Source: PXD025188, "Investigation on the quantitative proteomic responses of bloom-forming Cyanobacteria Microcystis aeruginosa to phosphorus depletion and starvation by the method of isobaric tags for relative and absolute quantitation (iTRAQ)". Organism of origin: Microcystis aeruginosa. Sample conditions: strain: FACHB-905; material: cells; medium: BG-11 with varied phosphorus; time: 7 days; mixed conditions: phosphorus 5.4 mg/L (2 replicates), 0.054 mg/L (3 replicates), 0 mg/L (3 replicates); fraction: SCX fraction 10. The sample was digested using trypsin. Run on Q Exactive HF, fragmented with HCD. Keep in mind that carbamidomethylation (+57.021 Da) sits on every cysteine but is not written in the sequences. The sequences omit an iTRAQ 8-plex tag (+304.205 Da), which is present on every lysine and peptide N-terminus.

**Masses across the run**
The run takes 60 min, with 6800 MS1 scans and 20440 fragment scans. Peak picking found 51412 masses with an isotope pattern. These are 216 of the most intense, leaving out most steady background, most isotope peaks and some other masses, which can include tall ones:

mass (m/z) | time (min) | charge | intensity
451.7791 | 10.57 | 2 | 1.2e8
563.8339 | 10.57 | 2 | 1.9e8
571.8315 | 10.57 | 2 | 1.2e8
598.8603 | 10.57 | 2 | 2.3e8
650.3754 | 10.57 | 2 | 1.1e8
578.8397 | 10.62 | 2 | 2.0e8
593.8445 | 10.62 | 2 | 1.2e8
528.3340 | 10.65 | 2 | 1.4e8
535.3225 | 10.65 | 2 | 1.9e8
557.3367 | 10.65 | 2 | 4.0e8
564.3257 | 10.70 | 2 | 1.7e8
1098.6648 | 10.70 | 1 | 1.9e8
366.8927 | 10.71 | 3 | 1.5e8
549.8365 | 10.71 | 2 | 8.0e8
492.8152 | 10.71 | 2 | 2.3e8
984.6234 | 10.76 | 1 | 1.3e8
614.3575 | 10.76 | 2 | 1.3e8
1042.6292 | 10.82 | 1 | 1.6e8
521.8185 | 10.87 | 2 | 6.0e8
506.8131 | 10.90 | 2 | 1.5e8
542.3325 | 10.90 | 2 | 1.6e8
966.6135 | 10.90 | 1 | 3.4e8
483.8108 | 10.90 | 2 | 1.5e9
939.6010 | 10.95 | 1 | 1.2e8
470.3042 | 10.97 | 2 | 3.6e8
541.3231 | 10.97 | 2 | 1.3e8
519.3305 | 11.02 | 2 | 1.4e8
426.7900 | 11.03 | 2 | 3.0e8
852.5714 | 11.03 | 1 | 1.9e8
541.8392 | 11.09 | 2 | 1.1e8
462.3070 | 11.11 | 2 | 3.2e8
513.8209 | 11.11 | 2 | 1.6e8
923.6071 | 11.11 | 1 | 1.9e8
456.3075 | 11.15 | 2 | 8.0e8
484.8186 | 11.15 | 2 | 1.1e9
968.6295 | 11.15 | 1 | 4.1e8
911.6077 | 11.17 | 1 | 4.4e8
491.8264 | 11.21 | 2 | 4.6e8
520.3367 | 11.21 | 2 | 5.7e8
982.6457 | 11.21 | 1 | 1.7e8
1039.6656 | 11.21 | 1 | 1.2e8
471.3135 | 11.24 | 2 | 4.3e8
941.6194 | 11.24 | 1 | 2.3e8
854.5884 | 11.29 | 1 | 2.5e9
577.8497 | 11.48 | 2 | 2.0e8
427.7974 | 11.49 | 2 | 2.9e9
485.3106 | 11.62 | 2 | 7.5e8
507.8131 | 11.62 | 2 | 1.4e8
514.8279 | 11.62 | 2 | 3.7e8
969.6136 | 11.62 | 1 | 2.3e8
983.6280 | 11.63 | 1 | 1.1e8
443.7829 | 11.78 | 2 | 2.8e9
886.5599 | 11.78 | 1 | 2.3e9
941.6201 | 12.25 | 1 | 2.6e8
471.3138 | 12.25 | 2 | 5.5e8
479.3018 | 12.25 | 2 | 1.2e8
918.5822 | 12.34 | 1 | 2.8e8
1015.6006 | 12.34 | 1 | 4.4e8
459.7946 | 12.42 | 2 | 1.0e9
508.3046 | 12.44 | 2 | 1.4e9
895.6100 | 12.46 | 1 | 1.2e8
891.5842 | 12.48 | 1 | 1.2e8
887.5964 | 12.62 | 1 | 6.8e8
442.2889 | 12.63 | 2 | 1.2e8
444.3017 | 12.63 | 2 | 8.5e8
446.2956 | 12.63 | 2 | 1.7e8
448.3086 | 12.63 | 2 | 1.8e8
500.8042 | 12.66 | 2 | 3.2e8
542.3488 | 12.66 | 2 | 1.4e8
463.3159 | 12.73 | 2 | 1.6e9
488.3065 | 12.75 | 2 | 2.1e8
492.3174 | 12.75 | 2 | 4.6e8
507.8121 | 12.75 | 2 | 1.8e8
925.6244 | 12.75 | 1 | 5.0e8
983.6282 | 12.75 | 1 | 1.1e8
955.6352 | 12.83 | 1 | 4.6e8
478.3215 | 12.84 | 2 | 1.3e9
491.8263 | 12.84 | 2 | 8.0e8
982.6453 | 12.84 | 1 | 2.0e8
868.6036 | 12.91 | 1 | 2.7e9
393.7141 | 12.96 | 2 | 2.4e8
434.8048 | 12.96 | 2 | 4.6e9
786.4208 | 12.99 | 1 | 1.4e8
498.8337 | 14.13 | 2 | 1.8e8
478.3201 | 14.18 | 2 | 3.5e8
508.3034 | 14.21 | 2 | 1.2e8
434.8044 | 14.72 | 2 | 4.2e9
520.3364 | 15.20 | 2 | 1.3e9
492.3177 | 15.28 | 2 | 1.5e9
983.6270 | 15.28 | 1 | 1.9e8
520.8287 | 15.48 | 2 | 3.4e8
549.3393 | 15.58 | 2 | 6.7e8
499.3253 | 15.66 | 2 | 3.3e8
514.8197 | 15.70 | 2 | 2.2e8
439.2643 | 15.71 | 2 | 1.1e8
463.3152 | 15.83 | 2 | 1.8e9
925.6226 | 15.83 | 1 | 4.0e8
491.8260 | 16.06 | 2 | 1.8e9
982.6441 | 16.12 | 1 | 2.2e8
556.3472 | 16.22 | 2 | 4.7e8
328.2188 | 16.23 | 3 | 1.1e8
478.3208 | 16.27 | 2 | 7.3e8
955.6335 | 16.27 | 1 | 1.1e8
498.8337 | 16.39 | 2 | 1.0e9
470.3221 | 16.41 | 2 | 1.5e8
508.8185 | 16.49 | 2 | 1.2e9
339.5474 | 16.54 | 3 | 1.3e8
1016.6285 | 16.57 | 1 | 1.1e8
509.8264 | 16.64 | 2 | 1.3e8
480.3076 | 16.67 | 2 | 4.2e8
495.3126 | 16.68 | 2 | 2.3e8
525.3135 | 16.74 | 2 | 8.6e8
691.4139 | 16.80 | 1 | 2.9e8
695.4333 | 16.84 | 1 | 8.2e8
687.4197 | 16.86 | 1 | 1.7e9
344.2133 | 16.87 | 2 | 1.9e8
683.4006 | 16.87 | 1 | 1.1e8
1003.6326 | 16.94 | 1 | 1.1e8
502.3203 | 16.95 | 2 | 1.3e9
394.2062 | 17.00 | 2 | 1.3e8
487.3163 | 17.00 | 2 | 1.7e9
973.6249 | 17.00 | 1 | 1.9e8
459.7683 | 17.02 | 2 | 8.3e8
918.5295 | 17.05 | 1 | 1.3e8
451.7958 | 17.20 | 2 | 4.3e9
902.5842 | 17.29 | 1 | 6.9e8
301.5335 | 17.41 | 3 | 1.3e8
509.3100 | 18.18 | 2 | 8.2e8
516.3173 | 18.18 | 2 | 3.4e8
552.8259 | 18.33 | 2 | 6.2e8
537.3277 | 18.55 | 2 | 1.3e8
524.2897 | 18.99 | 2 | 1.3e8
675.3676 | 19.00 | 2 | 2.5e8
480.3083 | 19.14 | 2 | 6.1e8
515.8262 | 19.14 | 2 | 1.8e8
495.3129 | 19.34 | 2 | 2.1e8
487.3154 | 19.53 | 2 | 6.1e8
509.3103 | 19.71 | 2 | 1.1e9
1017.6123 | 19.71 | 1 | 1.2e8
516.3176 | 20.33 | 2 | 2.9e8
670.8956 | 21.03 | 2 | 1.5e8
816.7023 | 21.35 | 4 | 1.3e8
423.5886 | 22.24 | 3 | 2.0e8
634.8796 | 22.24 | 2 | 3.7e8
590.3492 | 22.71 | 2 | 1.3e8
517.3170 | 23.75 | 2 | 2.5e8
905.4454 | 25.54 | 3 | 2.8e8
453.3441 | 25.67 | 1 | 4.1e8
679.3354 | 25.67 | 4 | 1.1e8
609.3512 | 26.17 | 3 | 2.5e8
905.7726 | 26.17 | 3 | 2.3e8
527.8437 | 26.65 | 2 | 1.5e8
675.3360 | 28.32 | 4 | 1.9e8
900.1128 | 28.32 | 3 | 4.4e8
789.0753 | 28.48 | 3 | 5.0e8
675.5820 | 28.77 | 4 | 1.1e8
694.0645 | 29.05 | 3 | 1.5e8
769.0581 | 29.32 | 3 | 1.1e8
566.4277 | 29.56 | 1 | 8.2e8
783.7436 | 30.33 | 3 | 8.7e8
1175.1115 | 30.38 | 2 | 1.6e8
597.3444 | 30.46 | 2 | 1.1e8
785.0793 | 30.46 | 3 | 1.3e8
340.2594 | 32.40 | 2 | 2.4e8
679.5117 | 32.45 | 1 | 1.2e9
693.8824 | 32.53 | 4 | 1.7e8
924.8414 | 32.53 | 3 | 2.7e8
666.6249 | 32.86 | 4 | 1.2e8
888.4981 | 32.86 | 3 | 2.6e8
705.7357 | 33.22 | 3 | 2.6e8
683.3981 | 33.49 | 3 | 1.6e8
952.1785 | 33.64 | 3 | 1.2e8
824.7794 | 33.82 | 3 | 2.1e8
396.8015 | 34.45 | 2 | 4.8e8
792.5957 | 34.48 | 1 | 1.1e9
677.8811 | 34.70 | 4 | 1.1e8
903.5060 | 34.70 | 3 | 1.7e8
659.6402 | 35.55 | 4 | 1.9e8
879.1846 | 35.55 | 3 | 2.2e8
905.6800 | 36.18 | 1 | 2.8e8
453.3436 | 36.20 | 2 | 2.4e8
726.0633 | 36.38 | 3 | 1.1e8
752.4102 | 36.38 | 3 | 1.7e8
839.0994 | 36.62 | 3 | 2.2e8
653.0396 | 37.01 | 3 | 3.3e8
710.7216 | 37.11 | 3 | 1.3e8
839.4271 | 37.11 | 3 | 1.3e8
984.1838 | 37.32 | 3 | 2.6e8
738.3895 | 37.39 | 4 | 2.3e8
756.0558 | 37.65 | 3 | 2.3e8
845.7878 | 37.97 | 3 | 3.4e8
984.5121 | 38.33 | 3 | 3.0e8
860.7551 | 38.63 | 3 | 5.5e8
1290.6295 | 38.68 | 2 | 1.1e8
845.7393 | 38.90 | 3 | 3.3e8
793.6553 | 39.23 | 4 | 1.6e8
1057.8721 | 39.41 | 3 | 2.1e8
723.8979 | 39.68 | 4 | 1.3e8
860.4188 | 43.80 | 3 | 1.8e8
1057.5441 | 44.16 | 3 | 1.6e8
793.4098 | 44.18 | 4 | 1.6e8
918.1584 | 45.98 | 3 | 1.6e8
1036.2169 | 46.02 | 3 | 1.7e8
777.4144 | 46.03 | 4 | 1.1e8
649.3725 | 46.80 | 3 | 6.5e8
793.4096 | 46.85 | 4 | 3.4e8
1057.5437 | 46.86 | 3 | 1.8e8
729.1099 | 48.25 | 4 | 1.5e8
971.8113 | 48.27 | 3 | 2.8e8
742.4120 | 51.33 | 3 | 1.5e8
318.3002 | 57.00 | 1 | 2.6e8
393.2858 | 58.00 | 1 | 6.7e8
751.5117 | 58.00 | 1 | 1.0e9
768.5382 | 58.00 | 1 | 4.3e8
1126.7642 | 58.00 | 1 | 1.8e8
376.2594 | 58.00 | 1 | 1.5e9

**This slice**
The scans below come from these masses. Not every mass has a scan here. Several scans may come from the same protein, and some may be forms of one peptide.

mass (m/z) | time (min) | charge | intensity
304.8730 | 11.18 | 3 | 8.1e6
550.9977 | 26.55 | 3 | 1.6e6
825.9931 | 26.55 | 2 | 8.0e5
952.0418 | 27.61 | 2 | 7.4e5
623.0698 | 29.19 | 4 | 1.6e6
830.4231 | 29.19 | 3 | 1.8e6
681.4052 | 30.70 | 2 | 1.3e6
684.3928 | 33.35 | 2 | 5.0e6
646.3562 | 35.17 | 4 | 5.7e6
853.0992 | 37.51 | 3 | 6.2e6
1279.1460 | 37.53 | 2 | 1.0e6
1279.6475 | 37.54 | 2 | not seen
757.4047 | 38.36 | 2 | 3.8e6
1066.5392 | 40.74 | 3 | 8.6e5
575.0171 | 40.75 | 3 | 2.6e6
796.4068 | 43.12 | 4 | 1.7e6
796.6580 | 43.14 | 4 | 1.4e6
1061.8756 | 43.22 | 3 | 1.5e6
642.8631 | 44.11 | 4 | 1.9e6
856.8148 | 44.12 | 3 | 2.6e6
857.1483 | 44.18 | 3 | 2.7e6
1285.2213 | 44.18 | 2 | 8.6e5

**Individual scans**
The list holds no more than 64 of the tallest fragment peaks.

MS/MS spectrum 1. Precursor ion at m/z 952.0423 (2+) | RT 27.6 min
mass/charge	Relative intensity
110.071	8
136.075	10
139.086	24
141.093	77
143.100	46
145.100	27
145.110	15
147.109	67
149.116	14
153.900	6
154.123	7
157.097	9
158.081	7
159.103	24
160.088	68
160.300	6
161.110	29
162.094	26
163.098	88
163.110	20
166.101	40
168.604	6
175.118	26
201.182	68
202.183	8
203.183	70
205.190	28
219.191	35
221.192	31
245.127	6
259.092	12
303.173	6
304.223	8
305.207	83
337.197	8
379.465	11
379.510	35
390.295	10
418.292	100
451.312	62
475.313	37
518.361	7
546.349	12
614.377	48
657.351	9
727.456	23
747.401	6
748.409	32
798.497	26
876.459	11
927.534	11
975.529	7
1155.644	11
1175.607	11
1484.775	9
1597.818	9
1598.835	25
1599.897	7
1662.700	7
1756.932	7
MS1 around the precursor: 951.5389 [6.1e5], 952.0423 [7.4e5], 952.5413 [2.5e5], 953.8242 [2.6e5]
Interpretation: IGASDQVEAIYK via the M+1 peak, probability 0.99
Fragment matches: 451.312: y1, 614.377: y2, 727.456: y3, 798.497: y4, 927.534: y5, 1484.775: y11, 418.292: b1, 475.313: b2, 546.349: b3, 748.409: b5, 876.459: b6, 975.529: b7, 1175.607: b9, 390.295: a1, 136.075: imm. Y, 305.207: whole tag

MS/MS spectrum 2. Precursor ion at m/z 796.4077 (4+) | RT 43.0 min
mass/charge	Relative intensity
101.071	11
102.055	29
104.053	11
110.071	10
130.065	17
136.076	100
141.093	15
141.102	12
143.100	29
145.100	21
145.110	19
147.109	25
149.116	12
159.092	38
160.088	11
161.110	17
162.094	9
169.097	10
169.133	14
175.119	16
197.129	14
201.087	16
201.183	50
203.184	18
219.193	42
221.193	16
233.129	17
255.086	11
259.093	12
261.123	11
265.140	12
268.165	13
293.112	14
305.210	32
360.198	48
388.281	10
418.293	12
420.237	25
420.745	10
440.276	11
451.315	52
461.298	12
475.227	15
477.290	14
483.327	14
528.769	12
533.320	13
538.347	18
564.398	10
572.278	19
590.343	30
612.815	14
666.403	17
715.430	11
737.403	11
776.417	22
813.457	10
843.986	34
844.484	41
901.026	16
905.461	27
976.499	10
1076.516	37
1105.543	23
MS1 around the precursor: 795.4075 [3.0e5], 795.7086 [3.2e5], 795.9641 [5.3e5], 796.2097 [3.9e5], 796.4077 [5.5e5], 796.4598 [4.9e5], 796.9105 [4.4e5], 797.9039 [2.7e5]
Interpretation: DLGWEAEYEYIKPYIMPN(+0.98)GQR via the M+1 peak, probability 0.75
Fragment matches: 175.119: y1, 360.198: y3, 475.227: y4, 572.278: y5, 1076.516: y9, 420.237: b1, 533.320: b2, 590.343: b3, 776.417: b4, 905.461: b5, 976.499: b6, 1105.543: b7, 101.071: imm. Q, 102.055: imm. E, 104.053: imm. M, 136.076: imm. Y, 159.092: imm. W, 305.210: whole tag

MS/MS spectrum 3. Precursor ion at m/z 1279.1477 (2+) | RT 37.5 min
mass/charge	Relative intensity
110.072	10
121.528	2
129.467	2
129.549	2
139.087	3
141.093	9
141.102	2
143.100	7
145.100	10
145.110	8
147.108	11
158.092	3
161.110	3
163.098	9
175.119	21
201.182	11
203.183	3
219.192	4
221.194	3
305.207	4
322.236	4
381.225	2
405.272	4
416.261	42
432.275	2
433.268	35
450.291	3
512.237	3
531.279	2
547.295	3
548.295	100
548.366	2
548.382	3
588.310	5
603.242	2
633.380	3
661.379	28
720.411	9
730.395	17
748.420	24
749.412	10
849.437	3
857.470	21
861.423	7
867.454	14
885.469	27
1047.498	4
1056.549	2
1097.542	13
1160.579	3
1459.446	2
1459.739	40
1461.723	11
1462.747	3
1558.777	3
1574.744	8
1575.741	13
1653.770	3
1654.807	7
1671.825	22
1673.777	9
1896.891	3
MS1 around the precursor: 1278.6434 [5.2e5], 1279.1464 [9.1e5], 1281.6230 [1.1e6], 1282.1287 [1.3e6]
Interpretation: QDISHPN(+0.98)GLELWLCGDQIR via the M+1 peak, probability 0.90
Fragment matches: 175.119: y1, 416.261: y3, 531.279: y4, 588.310: y5, 861.423: y7, 1047.498: y8, 1160.579: y9, 1459.739: y12, 1574.744: y13, 1671.825: y14, 433.268: b1, 548.295: b2, 661.379: b3, 748.420: b4, 885.469: b5, 1097.542: b7, 158.092: y1-NH3, 1654.807: y14-NH3, 730.395: b4-H2O, 867.454: b5-H2O, 405.272: a1, 633.380: a3, 720.411: a4, 857.470: a5, 512.237: int PN(+0.98)GLE, 110.072: imm. H, 1575.741: y13+i

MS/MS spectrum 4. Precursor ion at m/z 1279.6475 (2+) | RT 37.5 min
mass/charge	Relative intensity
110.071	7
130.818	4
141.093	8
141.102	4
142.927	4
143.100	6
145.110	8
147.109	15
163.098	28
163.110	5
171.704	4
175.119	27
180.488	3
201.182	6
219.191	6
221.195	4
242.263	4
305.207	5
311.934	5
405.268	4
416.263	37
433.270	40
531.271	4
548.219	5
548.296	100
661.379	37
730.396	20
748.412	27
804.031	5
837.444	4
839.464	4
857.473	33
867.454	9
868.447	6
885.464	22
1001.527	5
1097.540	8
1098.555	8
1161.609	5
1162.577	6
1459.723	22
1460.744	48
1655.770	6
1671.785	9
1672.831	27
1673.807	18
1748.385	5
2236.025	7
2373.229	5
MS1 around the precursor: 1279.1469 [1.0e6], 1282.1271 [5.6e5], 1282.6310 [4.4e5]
Interpretation: QDISHPN(+0.98)GLELWLCGDQIR via the M+2 peak, probability 0.90
Fragment matches: 175.119: y1, 416.263: y3, 1459.723: y12, 1671.785: y14, 433.270: b1, 548.296: b2, 661.379: b3, 748.412: b4, 885.464: b5, 1097.540: b7, 531.271: b2-NH3, 730.396: b4-H2O, 867.454: b5-H2O, 868.447: b5-NH3, 857.473: a5, 110.071: imm. H

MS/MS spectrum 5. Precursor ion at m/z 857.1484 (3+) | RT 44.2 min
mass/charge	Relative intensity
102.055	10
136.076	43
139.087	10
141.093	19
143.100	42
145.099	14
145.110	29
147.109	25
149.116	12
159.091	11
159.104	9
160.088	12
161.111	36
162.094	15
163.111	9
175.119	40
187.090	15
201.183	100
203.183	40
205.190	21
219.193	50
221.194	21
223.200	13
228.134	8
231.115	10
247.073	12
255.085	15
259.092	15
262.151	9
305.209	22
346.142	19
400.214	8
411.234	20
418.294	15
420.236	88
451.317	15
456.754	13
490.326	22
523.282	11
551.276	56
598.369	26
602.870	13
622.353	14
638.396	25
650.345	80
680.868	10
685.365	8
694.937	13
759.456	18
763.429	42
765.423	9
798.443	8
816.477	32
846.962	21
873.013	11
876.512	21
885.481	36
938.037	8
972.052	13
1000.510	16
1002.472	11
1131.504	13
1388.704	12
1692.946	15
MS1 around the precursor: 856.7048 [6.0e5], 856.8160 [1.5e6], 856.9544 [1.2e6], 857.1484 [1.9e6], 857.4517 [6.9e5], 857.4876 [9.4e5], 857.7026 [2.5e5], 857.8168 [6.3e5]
Interpretation: DMVILPYKDSLYLFSR via the M+1 peak, probability 0.99
Fragment matches: 175.119: y1, 262.151: y2, 685.365: y5, 798.443: y6, 885.481: y7, 1000.510: y8, 1692.946: y11, 846.962: y11²⁺, 420.236: b1, 551.276: b2, 650.345: b3, 763.429: b4, 876.512: b5, 523.282: a2, 622.353: a3, 136.076: imm. Y, 305.209: whole tag

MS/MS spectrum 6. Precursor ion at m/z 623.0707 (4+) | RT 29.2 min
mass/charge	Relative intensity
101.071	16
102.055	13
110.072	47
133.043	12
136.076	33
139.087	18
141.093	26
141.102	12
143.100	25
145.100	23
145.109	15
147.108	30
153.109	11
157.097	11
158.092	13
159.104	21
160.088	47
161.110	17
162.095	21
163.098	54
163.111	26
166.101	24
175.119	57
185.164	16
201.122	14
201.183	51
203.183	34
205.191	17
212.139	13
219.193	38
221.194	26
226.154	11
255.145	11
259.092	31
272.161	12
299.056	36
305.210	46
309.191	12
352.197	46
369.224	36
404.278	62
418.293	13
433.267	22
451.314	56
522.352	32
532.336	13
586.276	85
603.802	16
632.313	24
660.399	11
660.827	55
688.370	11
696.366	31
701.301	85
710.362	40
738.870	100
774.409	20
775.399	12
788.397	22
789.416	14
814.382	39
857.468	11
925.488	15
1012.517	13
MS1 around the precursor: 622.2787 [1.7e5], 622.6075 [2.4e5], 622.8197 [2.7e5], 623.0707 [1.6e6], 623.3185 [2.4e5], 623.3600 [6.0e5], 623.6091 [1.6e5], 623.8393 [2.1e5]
Interpretation: VSTFGESHGGGVGVVIDGCPPR via the M+1 peak, probability 0.99
Fragment matches: 175.119: y1, 369.224: y3, 586.276: y5, 701.301: y6, 814.382: y7, 404.278: b1, 925.488: b6, 1012.517: b7, 603.802: b9²⁺, 632.313: b10²⁺, 660.827: b11²⁺, 710.362: b12²⁺, 738.870: b13²⁺, 788.397: b14²⁺, 158.092: y1-NH3, 255.145: y2-NH3, 352.197: y3-NH3, 157.097: int GV, 102.055: imm. E, 110.072: imm. H, 133.043: imm. C(cam), 305.210: whole tag

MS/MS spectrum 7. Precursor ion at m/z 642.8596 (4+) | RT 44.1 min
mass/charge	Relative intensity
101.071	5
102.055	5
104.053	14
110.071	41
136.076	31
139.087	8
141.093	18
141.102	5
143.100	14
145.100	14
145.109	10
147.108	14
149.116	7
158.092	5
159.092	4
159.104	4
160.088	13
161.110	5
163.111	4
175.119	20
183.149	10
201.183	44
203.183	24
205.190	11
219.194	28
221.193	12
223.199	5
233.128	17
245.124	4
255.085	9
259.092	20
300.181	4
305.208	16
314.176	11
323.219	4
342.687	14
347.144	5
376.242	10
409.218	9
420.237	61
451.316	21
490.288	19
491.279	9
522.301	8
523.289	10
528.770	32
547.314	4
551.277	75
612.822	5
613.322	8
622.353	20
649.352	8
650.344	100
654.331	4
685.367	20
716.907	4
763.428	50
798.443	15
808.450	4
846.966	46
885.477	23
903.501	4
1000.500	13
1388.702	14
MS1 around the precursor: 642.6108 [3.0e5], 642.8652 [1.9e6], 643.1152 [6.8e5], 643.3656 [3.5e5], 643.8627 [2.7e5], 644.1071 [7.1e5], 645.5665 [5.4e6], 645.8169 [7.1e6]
Interpretation: DMVILPYKDSLYLFSR, probability 0.99
Fragment matches: 175.119: y1, 409.218: y3, 522.301: y4, 685.367: y5, 798.443: y6, 885.477: y7, 1000.500: y8, 716.907: y9²⁺, 846.966: y11²⁺, 903.501: y12²⁺, 420.237: b1, 551.277: b2, 650.344: b3, 763.428: b4, 158.092: y1-NH3, 245.124: y2-NH3, 523.289: a2, 622.353: a3, 808.450: int PYKD, 104.053: imm. M, 136.076: imm. Y, 305.208: whole tag

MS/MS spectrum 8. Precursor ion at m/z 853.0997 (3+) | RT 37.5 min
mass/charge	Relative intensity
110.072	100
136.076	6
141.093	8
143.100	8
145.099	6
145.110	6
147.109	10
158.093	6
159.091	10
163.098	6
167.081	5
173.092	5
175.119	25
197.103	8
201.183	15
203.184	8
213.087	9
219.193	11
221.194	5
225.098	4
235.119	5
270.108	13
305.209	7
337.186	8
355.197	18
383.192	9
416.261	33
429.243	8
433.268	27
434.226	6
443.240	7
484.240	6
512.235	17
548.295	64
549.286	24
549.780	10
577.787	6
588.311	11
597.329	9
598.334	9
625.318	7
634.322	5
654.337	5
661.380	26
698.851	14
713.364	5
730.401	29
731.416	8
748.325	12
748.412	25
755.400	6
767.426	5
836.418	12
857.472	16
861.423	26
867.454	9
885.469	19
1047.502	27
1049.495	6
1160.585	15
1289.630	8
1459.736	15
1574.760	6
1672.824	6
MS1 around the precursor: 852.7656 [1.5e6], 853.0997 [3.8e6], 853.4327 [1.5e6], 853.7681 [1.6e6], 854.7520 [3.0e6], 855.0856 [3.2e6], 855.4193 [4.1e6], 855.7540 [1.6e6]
Interpretation: QDISHPN(+0.98)GLELWLCGDQIR via the M+1 peak, probability 0.90
Fragment matches: 175.119: y1, 416.261: y3, 588.311: y5, 861.423: y7, 1047.502: y8, 1160.585: y9, 1289.630: y10, 1459.736: y12, 1574.760: y13, 836.418: y14²⁺, 433.268: b1, 548.295: b2, 661.380: b3, 748.412: b4, 885.469: b5, 443.240: b5²⁺, 549.286: b7²⁺, 577.787: b8²⁺, 634.322: b9²⁺, 698.851: b10²⁺, 755.400: b11²⁺, 158.093: y1-NH3, 730.401: b4-H2O, 867.454: b5-H2O, 625.318: b9-H2O²⁺, 857.472: a5, 197.103: int SH-CO, 213.087: int PN(+0.98), 225.098: int SH, 235.119: int HP, 270.108: int PN(+0.98)G, 383.192: int PN(+0.98)GL, 512.235: int PN(+0.98)GLE, 110.072: imm. H, 159.091: imm. W

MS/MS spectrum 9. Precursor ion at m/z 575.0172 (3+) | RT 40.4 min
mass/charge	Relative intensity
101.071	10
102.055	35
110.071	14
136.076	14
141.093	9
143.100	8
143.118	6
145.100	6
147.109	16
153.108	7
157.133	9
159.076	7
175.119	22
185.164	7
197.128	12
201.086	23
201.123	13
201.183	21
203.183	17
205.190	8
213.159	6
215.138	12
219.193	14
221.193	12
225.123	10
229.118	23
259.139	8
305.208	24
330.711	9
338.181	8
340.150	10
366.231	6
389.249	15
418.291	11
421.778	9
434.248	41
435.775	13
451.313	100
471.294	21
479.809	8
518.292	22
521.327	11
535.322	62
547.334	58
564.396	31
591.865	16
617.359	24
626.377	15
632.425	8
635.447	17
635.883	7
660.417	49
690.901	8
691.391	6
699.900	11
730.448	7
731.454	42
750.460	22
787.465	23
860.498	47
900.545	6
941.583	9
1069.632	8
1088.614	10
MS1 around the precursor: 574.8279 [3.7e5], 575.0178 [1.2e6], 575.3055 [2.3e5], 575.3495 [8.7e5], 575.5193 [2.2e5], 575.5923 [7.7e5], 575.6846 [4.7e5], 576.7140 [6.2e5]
Interpretation: ELLAEIDALK, probability 0.99
Fragment matches: 451.313: y1, 564.396: y2, 750.460: y4, 434.248: b1, 547.334: b2, 660.417: b3, 731.454: b4, 860.498: b5, 1088.614: b7, 632.425: a3, 102.055: imm. E, 305.208: whole tag

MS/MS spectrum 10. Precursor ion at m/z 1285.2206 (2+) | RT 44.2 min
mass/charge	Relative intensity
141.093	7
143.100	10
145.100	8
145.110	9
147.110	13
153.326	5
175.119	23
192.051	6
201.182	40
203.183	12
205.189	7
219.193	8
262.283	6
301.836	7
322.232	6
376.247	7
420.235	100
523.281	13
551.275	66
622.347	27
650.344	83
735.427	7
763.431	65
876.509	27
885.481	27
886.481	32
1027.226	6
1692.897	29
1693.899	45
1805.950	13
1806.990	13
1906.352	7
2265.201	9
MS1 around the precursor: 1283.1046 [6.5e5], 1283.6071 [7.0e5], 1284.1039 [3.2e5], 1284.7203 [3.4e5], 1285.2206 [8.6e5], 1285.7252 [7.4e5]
Interpretation: DMVILPYKDSLYLFSR via the M+1 peak, probability 0.90
Fragment matches: 175.119: y1, 885.481: y7, 1692.897: y11, 420.235: b1, 551.275: b2, 650.344: b3, 763.431: b4, 876.509: b5, 523.281: a2, 622.347: a3, 735.427: a4, 886.481: y7+i, 1693.899: y11+i

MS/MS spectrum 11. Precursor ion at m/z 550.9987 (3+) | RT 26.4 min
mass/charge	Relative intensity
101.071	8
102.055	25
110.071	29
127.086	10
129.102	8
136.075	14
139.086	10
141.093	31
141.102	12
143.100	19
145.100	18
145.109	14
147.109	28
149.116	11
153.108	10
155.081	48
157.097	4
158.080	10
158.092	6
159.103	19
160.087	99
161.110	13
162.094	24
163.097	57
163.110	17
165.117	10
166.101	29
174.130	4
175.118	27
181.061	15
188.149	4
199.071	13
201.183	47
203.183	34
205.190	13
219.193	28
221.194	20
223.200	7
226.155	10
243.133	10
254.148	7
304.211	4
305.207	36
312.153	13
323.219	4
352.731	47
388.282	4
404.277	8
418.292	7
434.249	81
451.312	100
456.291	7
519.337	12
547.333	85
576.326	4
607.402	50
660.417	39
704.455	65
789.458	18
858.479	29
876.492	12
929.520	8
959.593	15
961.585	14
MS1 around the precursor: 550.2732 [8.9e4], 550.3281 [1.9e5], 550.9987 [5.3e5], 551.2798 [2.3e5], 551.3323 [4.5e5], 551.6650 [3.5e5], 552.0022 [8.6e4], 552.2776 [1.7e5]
Interpretation: EILQ(+0.98)SAPGVK, probability 0.99
Fragment matches: 451.312: y1, 607.402: y3, 704.455: y4, 352.731: y4²⁺, 434.249: b1, 547.333: b2, 660.417: b3, 789.458: b4, 876.492: b5, 858.479: b5-H2O, 929.520: b6-H2O, 519.337: a2, 254.148: int PGV, 102.055: imm. E, 305.207: whole tag

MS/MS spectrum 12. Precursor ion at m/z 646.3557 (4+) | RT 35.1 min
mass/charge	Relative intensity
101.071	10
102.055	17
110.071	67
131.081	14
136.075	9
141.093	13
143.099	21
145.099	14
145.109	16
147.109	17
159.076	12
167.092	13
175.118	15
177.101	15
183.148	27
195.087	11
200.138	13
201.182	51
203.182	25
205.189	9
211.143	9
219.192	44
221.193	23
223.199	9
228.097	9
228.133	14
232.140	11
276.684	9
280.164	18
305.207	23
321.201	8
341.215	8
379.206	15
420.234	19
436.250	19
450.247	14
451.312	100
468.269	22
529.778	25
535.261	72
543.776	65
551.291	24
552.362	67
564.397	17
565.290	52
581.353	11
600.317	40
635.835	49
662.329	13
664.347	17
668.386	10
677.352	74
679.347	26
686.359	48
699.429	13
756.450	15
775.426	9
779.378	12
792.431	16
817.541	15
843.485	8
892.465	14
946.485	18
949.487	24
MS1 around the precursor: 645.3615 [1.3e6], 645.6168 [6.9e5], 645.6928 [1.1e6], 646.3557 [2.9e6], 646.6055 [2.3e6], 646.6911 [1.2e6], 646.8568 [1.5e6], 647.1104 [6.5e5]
Interpretation: DDPFIGHLATPISASGFTK, probability 0.99
Fragment matches: 451.312: y1, 552.362: y2, 276.684: y2²⁺, 699.429: y3, 756.450: y4, 843.485: y5, 420.234: b1, 535.261: b2, 779.378: b4, 892.465: b5, 949.487: b6, 543.776: b7²⁺, 600.317: b8²⁺, 635.835: b9²⁺, 686.359: b10²⁺, 341.215: y3-H2O²⁺, 677.352: b10-H2O²⁺, 131.081: int SA-CO, 159.076: int SA, 167.092: int GH-CO, 183.148: int PI-CO, 195.087: int GH, 211.143: int PI, 379.206: int GHLA, 110.071: imm. H, 305.207: whole tag

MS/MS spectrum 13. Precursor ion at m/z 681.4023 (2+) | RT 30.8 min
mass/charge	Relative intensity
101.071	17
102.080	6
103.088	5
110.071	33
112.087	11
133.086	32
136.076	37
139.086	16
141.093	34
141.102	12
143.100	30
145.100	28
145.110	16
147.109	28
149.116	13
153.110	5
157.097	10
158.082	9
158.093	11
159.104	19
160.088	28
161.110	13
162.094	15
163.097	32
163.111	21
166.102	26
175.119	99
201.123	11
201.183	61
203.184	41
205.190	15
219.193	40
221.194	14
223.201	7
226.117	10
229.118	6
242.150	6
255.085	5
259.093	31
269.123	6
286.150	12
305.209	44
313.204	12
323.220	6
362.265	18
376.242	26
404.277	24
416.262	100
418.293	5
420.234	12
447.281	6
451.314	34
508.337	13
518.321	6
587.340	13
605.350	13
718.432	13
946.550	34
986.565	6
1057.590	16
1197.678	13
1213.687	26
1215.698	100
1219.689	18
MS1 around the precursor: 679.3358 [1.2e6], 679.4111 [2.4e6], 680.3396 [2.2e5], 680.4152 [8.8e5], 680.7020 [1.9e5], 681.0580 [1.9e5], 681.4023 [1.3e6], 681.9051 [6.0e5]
Interpretation: AAASILDLQR, probability 0.99
Fragment matches: 175.119: y1, 416.262: y3, 986.565: y9, 376.242: b1, 447.281: b2, 518.321: b3, 605.350: b4, 718.432: b5, 946.550: b7, 158.093: y1-NH3, 286.150: y2-NH3, 587.340: b4-H2O, 101.071: imm. Q, 112.087: imm. R-NH3, 305.209: whole tag

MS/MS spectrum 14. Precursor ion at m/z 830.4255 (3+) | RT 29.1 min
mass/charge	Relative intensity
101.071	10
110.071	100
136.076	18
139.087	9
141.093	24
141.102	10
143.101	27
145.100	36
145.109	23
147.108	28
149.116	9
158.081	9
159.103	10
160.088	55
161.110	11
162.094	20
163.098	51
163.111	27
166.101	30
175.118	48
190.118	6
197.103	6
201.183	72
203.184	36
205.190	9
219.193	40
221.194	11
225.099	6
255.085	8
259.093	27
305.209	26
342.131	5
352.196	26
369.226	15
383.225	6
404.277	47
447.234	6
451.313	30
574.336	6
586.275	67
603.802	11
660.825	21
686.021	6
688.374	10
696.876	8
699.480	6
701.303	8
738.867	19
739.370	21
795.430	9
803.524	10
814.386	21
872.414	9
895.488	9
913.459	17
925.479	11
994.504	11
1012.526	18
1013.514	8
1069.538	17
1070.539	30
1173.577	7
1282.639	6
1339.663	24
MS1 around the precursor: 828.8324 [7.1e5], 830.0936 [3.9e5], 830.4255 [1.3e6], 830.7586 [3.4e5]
Interpretation: VSTFGESHGGGVGVVIDGCPPR via the M+1 peak, probability 0.99
Fragment matches: 175.118: y1, 369.226: y3, 586.275: y5, 701.303: y6, 814.386: y7, 913.459: y8, 1069.538: y10, 1282.639: y13, 1339.663: y14, 404.277: b1, 925.479: b6, 1012.526: b7, 603.802: b9²⁺, 660.825: b11²⁺, 738.867: b13²⁺, 352.196: y3-NH3, 994.504: b7-H2O, 110.071: imm. H, 305.209: whole tag, 739.370: b13²⁺+i, 1070.539: y10+i

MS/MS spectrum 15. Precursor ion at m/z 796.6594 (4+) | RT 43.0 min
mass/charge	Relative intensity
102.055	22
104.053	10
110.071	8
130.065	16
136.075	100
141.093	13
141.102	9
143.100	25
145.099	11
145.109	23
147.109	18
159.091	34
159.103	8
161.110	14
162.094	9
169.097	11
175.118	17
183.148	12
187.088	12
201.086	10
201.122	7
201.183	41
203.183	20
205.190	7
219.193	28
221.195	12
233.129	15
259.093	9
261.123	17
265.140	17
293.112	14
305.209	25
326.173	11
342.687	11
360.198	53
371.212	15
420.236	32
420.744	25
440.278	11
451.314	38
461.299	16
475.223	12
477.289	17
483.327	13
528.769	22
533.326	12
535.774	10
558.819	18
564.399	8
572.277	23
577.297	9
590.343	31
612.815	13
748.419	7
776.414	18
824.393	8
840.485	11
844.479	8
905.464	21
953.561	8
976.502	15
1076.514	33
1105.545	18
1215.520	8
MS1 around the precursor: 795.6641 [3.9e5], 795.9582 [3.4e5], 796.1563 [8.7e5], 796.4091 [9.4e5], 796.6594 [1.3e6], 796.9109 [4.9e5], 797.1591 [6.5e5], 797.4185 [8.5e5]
Interpretation: DLGWEAEYEYIKPYIMPN(+0.98)GQR via the M+2 peak, probability 0.85
Fragment matches: 175.118: y1, 360.198: y3, 475.223: y4, 572.277: y5, 1076.514: y9, 420.236: b1, 533.326: b2, 590.343: b3, 905.464: b5, 976.502: b6, 1105.545: b7, 102.055: imm. E, 104.053: imm. M, 136.075: imm. Y, 159.091: imm. W, 305.209: whole tag

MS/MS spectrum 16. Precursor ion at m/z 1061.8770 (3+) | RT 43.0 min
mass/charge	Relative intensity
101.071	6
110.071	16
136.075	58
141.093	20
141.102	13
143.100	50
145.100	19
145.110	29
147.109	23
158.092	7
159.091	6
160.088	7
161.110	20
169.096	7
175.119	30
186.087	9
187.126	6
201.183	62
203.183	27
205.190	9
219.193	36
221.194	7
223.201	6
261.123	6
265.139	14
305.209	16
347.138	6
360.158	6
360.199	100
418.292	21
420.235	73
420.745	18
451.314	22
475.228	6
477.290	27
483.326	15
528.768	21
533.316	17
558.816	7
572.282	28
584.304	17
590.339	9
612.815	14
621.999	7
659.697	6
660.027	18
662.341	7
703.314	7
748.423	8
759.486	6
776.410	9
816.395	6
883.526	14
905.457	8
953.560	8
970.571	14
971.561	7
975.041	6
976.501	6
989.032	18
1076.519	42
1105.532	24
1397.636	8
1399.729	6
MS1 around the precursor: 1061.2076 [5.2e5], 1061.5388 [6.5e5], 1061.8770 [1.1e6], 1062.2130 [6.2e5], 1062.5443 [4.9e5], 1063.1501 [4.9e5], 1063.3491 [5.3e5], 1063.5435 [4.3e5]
Interpretation: DLGWEAEYEYIKPYIMPN(+0.98)GQR via the M+2 peak, probability 0.90
Fragment matches: 175.119: y1, 360.199: y3, 475.228: y4, 572.282: y5, 703.314: y6, 816.395: y7, 1076.519: y9, 420.235: b1, 533.316: b2, 590.339: b3, 776.410: b4, 905.457: b5, 976.501: b6, 1105.532: b7, 1397.636: b9, 158.092: y1-NH3, 748.423: a4, 101.071: imm. Q, 136.075: imm. Y, 159.091: imm. W, 305.209: whole tag

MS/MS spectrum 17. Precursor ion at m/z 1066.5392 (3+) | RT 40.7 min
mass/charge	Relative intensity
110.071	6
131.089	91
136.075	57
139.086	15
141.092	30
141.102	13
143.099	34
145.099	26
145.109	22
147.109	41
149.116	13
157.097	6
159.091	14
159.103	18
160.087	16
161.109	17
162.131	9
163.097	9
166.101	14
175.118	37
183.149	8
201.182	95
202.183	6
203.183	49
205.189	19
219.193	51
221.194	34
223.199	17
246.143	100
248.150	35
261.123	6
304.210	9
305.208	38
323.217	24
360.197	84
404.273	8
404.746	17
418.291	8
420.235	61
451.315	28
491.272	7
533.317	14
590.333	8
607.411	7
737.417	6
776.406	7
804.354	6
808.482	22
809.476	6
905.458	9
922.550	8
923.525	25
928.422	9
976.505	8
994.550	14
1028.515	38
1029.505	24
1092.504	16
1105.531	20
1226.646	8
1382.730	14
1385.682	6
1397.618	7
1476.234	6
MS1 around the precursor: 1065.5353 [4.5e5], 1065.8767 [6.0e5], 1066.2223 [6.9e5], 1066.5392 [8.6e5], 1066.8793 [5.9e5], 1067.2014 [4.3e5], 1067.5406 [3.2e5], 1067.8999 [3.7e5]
Interpretation: DLGWEAEYEYIKPYIM(+15.99)PN(+0.98)GQR, probability 0.85
Fragment matches: 175.118: y1, 360.197: y3, 1092.504: y9, 420.235: b1, 533.317: b2, 590.333: b3, 776.406: b4, 905.458: b5, 976.505: b6, 1105.531: b7, 1397.618: b9, 136.075: imm. Y, 159.091: imm. W, 305.208: whole tag

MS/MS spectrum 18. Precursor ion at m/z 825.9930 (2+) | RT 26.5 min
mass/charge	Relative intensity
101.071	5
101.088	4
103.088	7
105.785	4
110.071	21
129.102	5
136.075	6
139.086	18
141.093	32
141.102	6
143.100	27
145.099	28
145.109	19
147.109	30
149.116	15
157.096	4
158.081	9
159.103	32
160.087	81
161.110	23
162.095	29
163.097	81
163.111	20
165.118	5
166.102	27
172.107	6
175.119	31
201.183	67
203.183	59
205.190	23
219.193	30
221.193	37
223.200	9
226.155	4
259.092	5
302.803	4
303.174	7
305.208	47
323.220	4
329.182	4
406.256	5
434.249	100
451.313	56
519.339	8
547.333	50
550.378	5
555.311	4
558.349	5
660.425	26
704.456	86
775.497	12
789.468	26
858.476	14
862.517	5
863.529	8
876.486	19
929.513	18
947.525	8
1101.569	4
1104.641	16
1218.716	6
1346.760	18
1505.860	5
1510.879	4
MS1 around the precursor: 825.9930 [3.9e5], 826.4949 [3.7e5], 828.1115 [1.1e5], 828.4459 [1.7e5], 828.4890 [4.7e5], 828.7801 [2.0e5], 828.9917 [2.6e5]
The same neutral mass as scan 11, in a different charge state and at about the same time. Shared peaks include that scan's b1, b2, b3, b4, b5, y1 and y4.
Interpretation: EILQ(+0.98)SAPGVK, probability 0.99
Fragment matches: 451.313: y1, 550.378: y2, 704.456: y4, 775.497: y5, 862.517: y6, 1104.641: y8, 434.249: b1, 547.333: b2, 660.425: b3, 789.468: b4, 876.486: b5, 947.525: b6, 858.476: b5-H2O, 929.513: b6-H2O, 406.256: a1, 519.339: a2, 305.208: whole tag

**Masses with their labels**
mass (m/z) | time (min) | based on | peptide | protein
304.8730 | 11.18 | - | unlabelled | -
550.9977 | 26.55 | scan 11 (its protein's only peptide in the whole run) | EILQ(+0.98)SAPGVK | asd (rests on one peptide)
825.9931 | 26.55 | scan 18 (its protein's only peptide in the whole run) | EILQ(+0.98)SAPGVK | asd (rests on one peptide)
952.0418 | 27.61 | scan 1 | IGASDQVEAIYK via the M+1 peak | pgi
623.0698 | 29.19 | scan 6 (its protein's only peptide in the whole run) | VSTFGESHGGGVGVVIDGCPPR via the M+1 peak | aroC (rests on one peptide)
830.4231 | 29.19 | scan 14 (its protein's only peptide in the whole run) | VSTFGESHGGGVGVVIDGCPPR via the M+1 peak | aroC (rests on one peptide)
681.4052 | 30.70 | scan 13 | AAASILDLQR | pgi
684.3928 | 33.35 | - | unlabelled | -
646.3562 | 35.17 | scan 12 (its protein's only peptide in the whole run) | DDPFIGHLATPISASGFTK | psaL (rests on one peptide)
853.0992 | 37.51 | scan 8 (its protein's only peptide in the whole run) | QDISHPN(+0.98)GLELWLCGDQIR via the M+1 peak | asd (rests on one peptide)
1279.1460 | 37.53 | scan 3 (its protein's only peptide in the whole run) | QDISHPN(+0.98)GLELWLCGDQIR via the M+1 peak | asd (rests on one peptide)
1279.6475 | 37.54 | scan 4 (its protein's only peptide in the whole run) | QDISHPN(+0.98)GLELWLCGDQIR via the M+2 peak | asd (rests on one peptide)
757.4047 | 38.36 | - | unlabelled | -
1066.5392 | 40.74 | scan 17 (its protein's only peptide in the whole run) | DLGWEAEYEYIKPYIM(+15.99)PN(+0.98)GQR | Glycoside hydrolase family 57 (B0JK51) (rests on one peptide)
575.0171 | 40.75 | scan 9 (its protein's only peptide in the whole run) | ELLAEIDALK | Cyanobacterial aminoacyl-tRNA synthetase CAAD domain-containing protein (B0JUH3) (rests on one peptide)
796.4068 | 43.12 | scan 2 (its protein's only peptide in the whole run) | DLGWEAEYEYIKPYIMPN(+0.98)GQR via the M+1 peak (uncertain) | Glycoside hydrolase family 57 (B0JK51), if the peptide is right (rests on one peptide)
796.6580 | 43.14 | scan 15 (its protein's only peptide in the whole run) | DLGWEAEYEYIKPYIMPN(+0.98)GQR via the M+2 peak | Glycoside hydrolase family 57 (B0JK51) (rests on one peptide)
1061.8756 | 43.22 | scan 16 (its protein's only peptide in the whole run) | DLGWEAEYEYIKPYIMPN(+0.98)GQR via the M+2 peak | Glycoside hydrolase family 57 (B0JK51) (rests on one peptide)
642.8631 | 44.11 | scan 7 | DMVILPYKDSLYLFSR | pgi
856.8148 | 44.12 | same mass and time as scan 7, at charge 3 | DMVILPYKDSLYLFSR | pgi
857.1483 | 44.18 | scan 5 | DMVILPYKDSLYLFSR via the M+1 peak | pgi
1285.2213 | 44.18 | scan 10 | DMVILPYKDSLYLFSR via the M+1 peak | pgi

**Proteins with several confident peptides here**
- Scans 1, 5, 7, 10 and 13: 3 peptides of Glucose-6-phosphate isomerase (pgi, B0JVE7). These scans cover residues 295-310, 453-462 and 484-495 of its 524 residues.
- Scans 3, 4, 8, 11 and 18: 2 peptides of Aspartate-semialdehyde dehydrogenase (asd, B0JL92). These scans cover residues 262-271 and 300-318 of its 345 residues.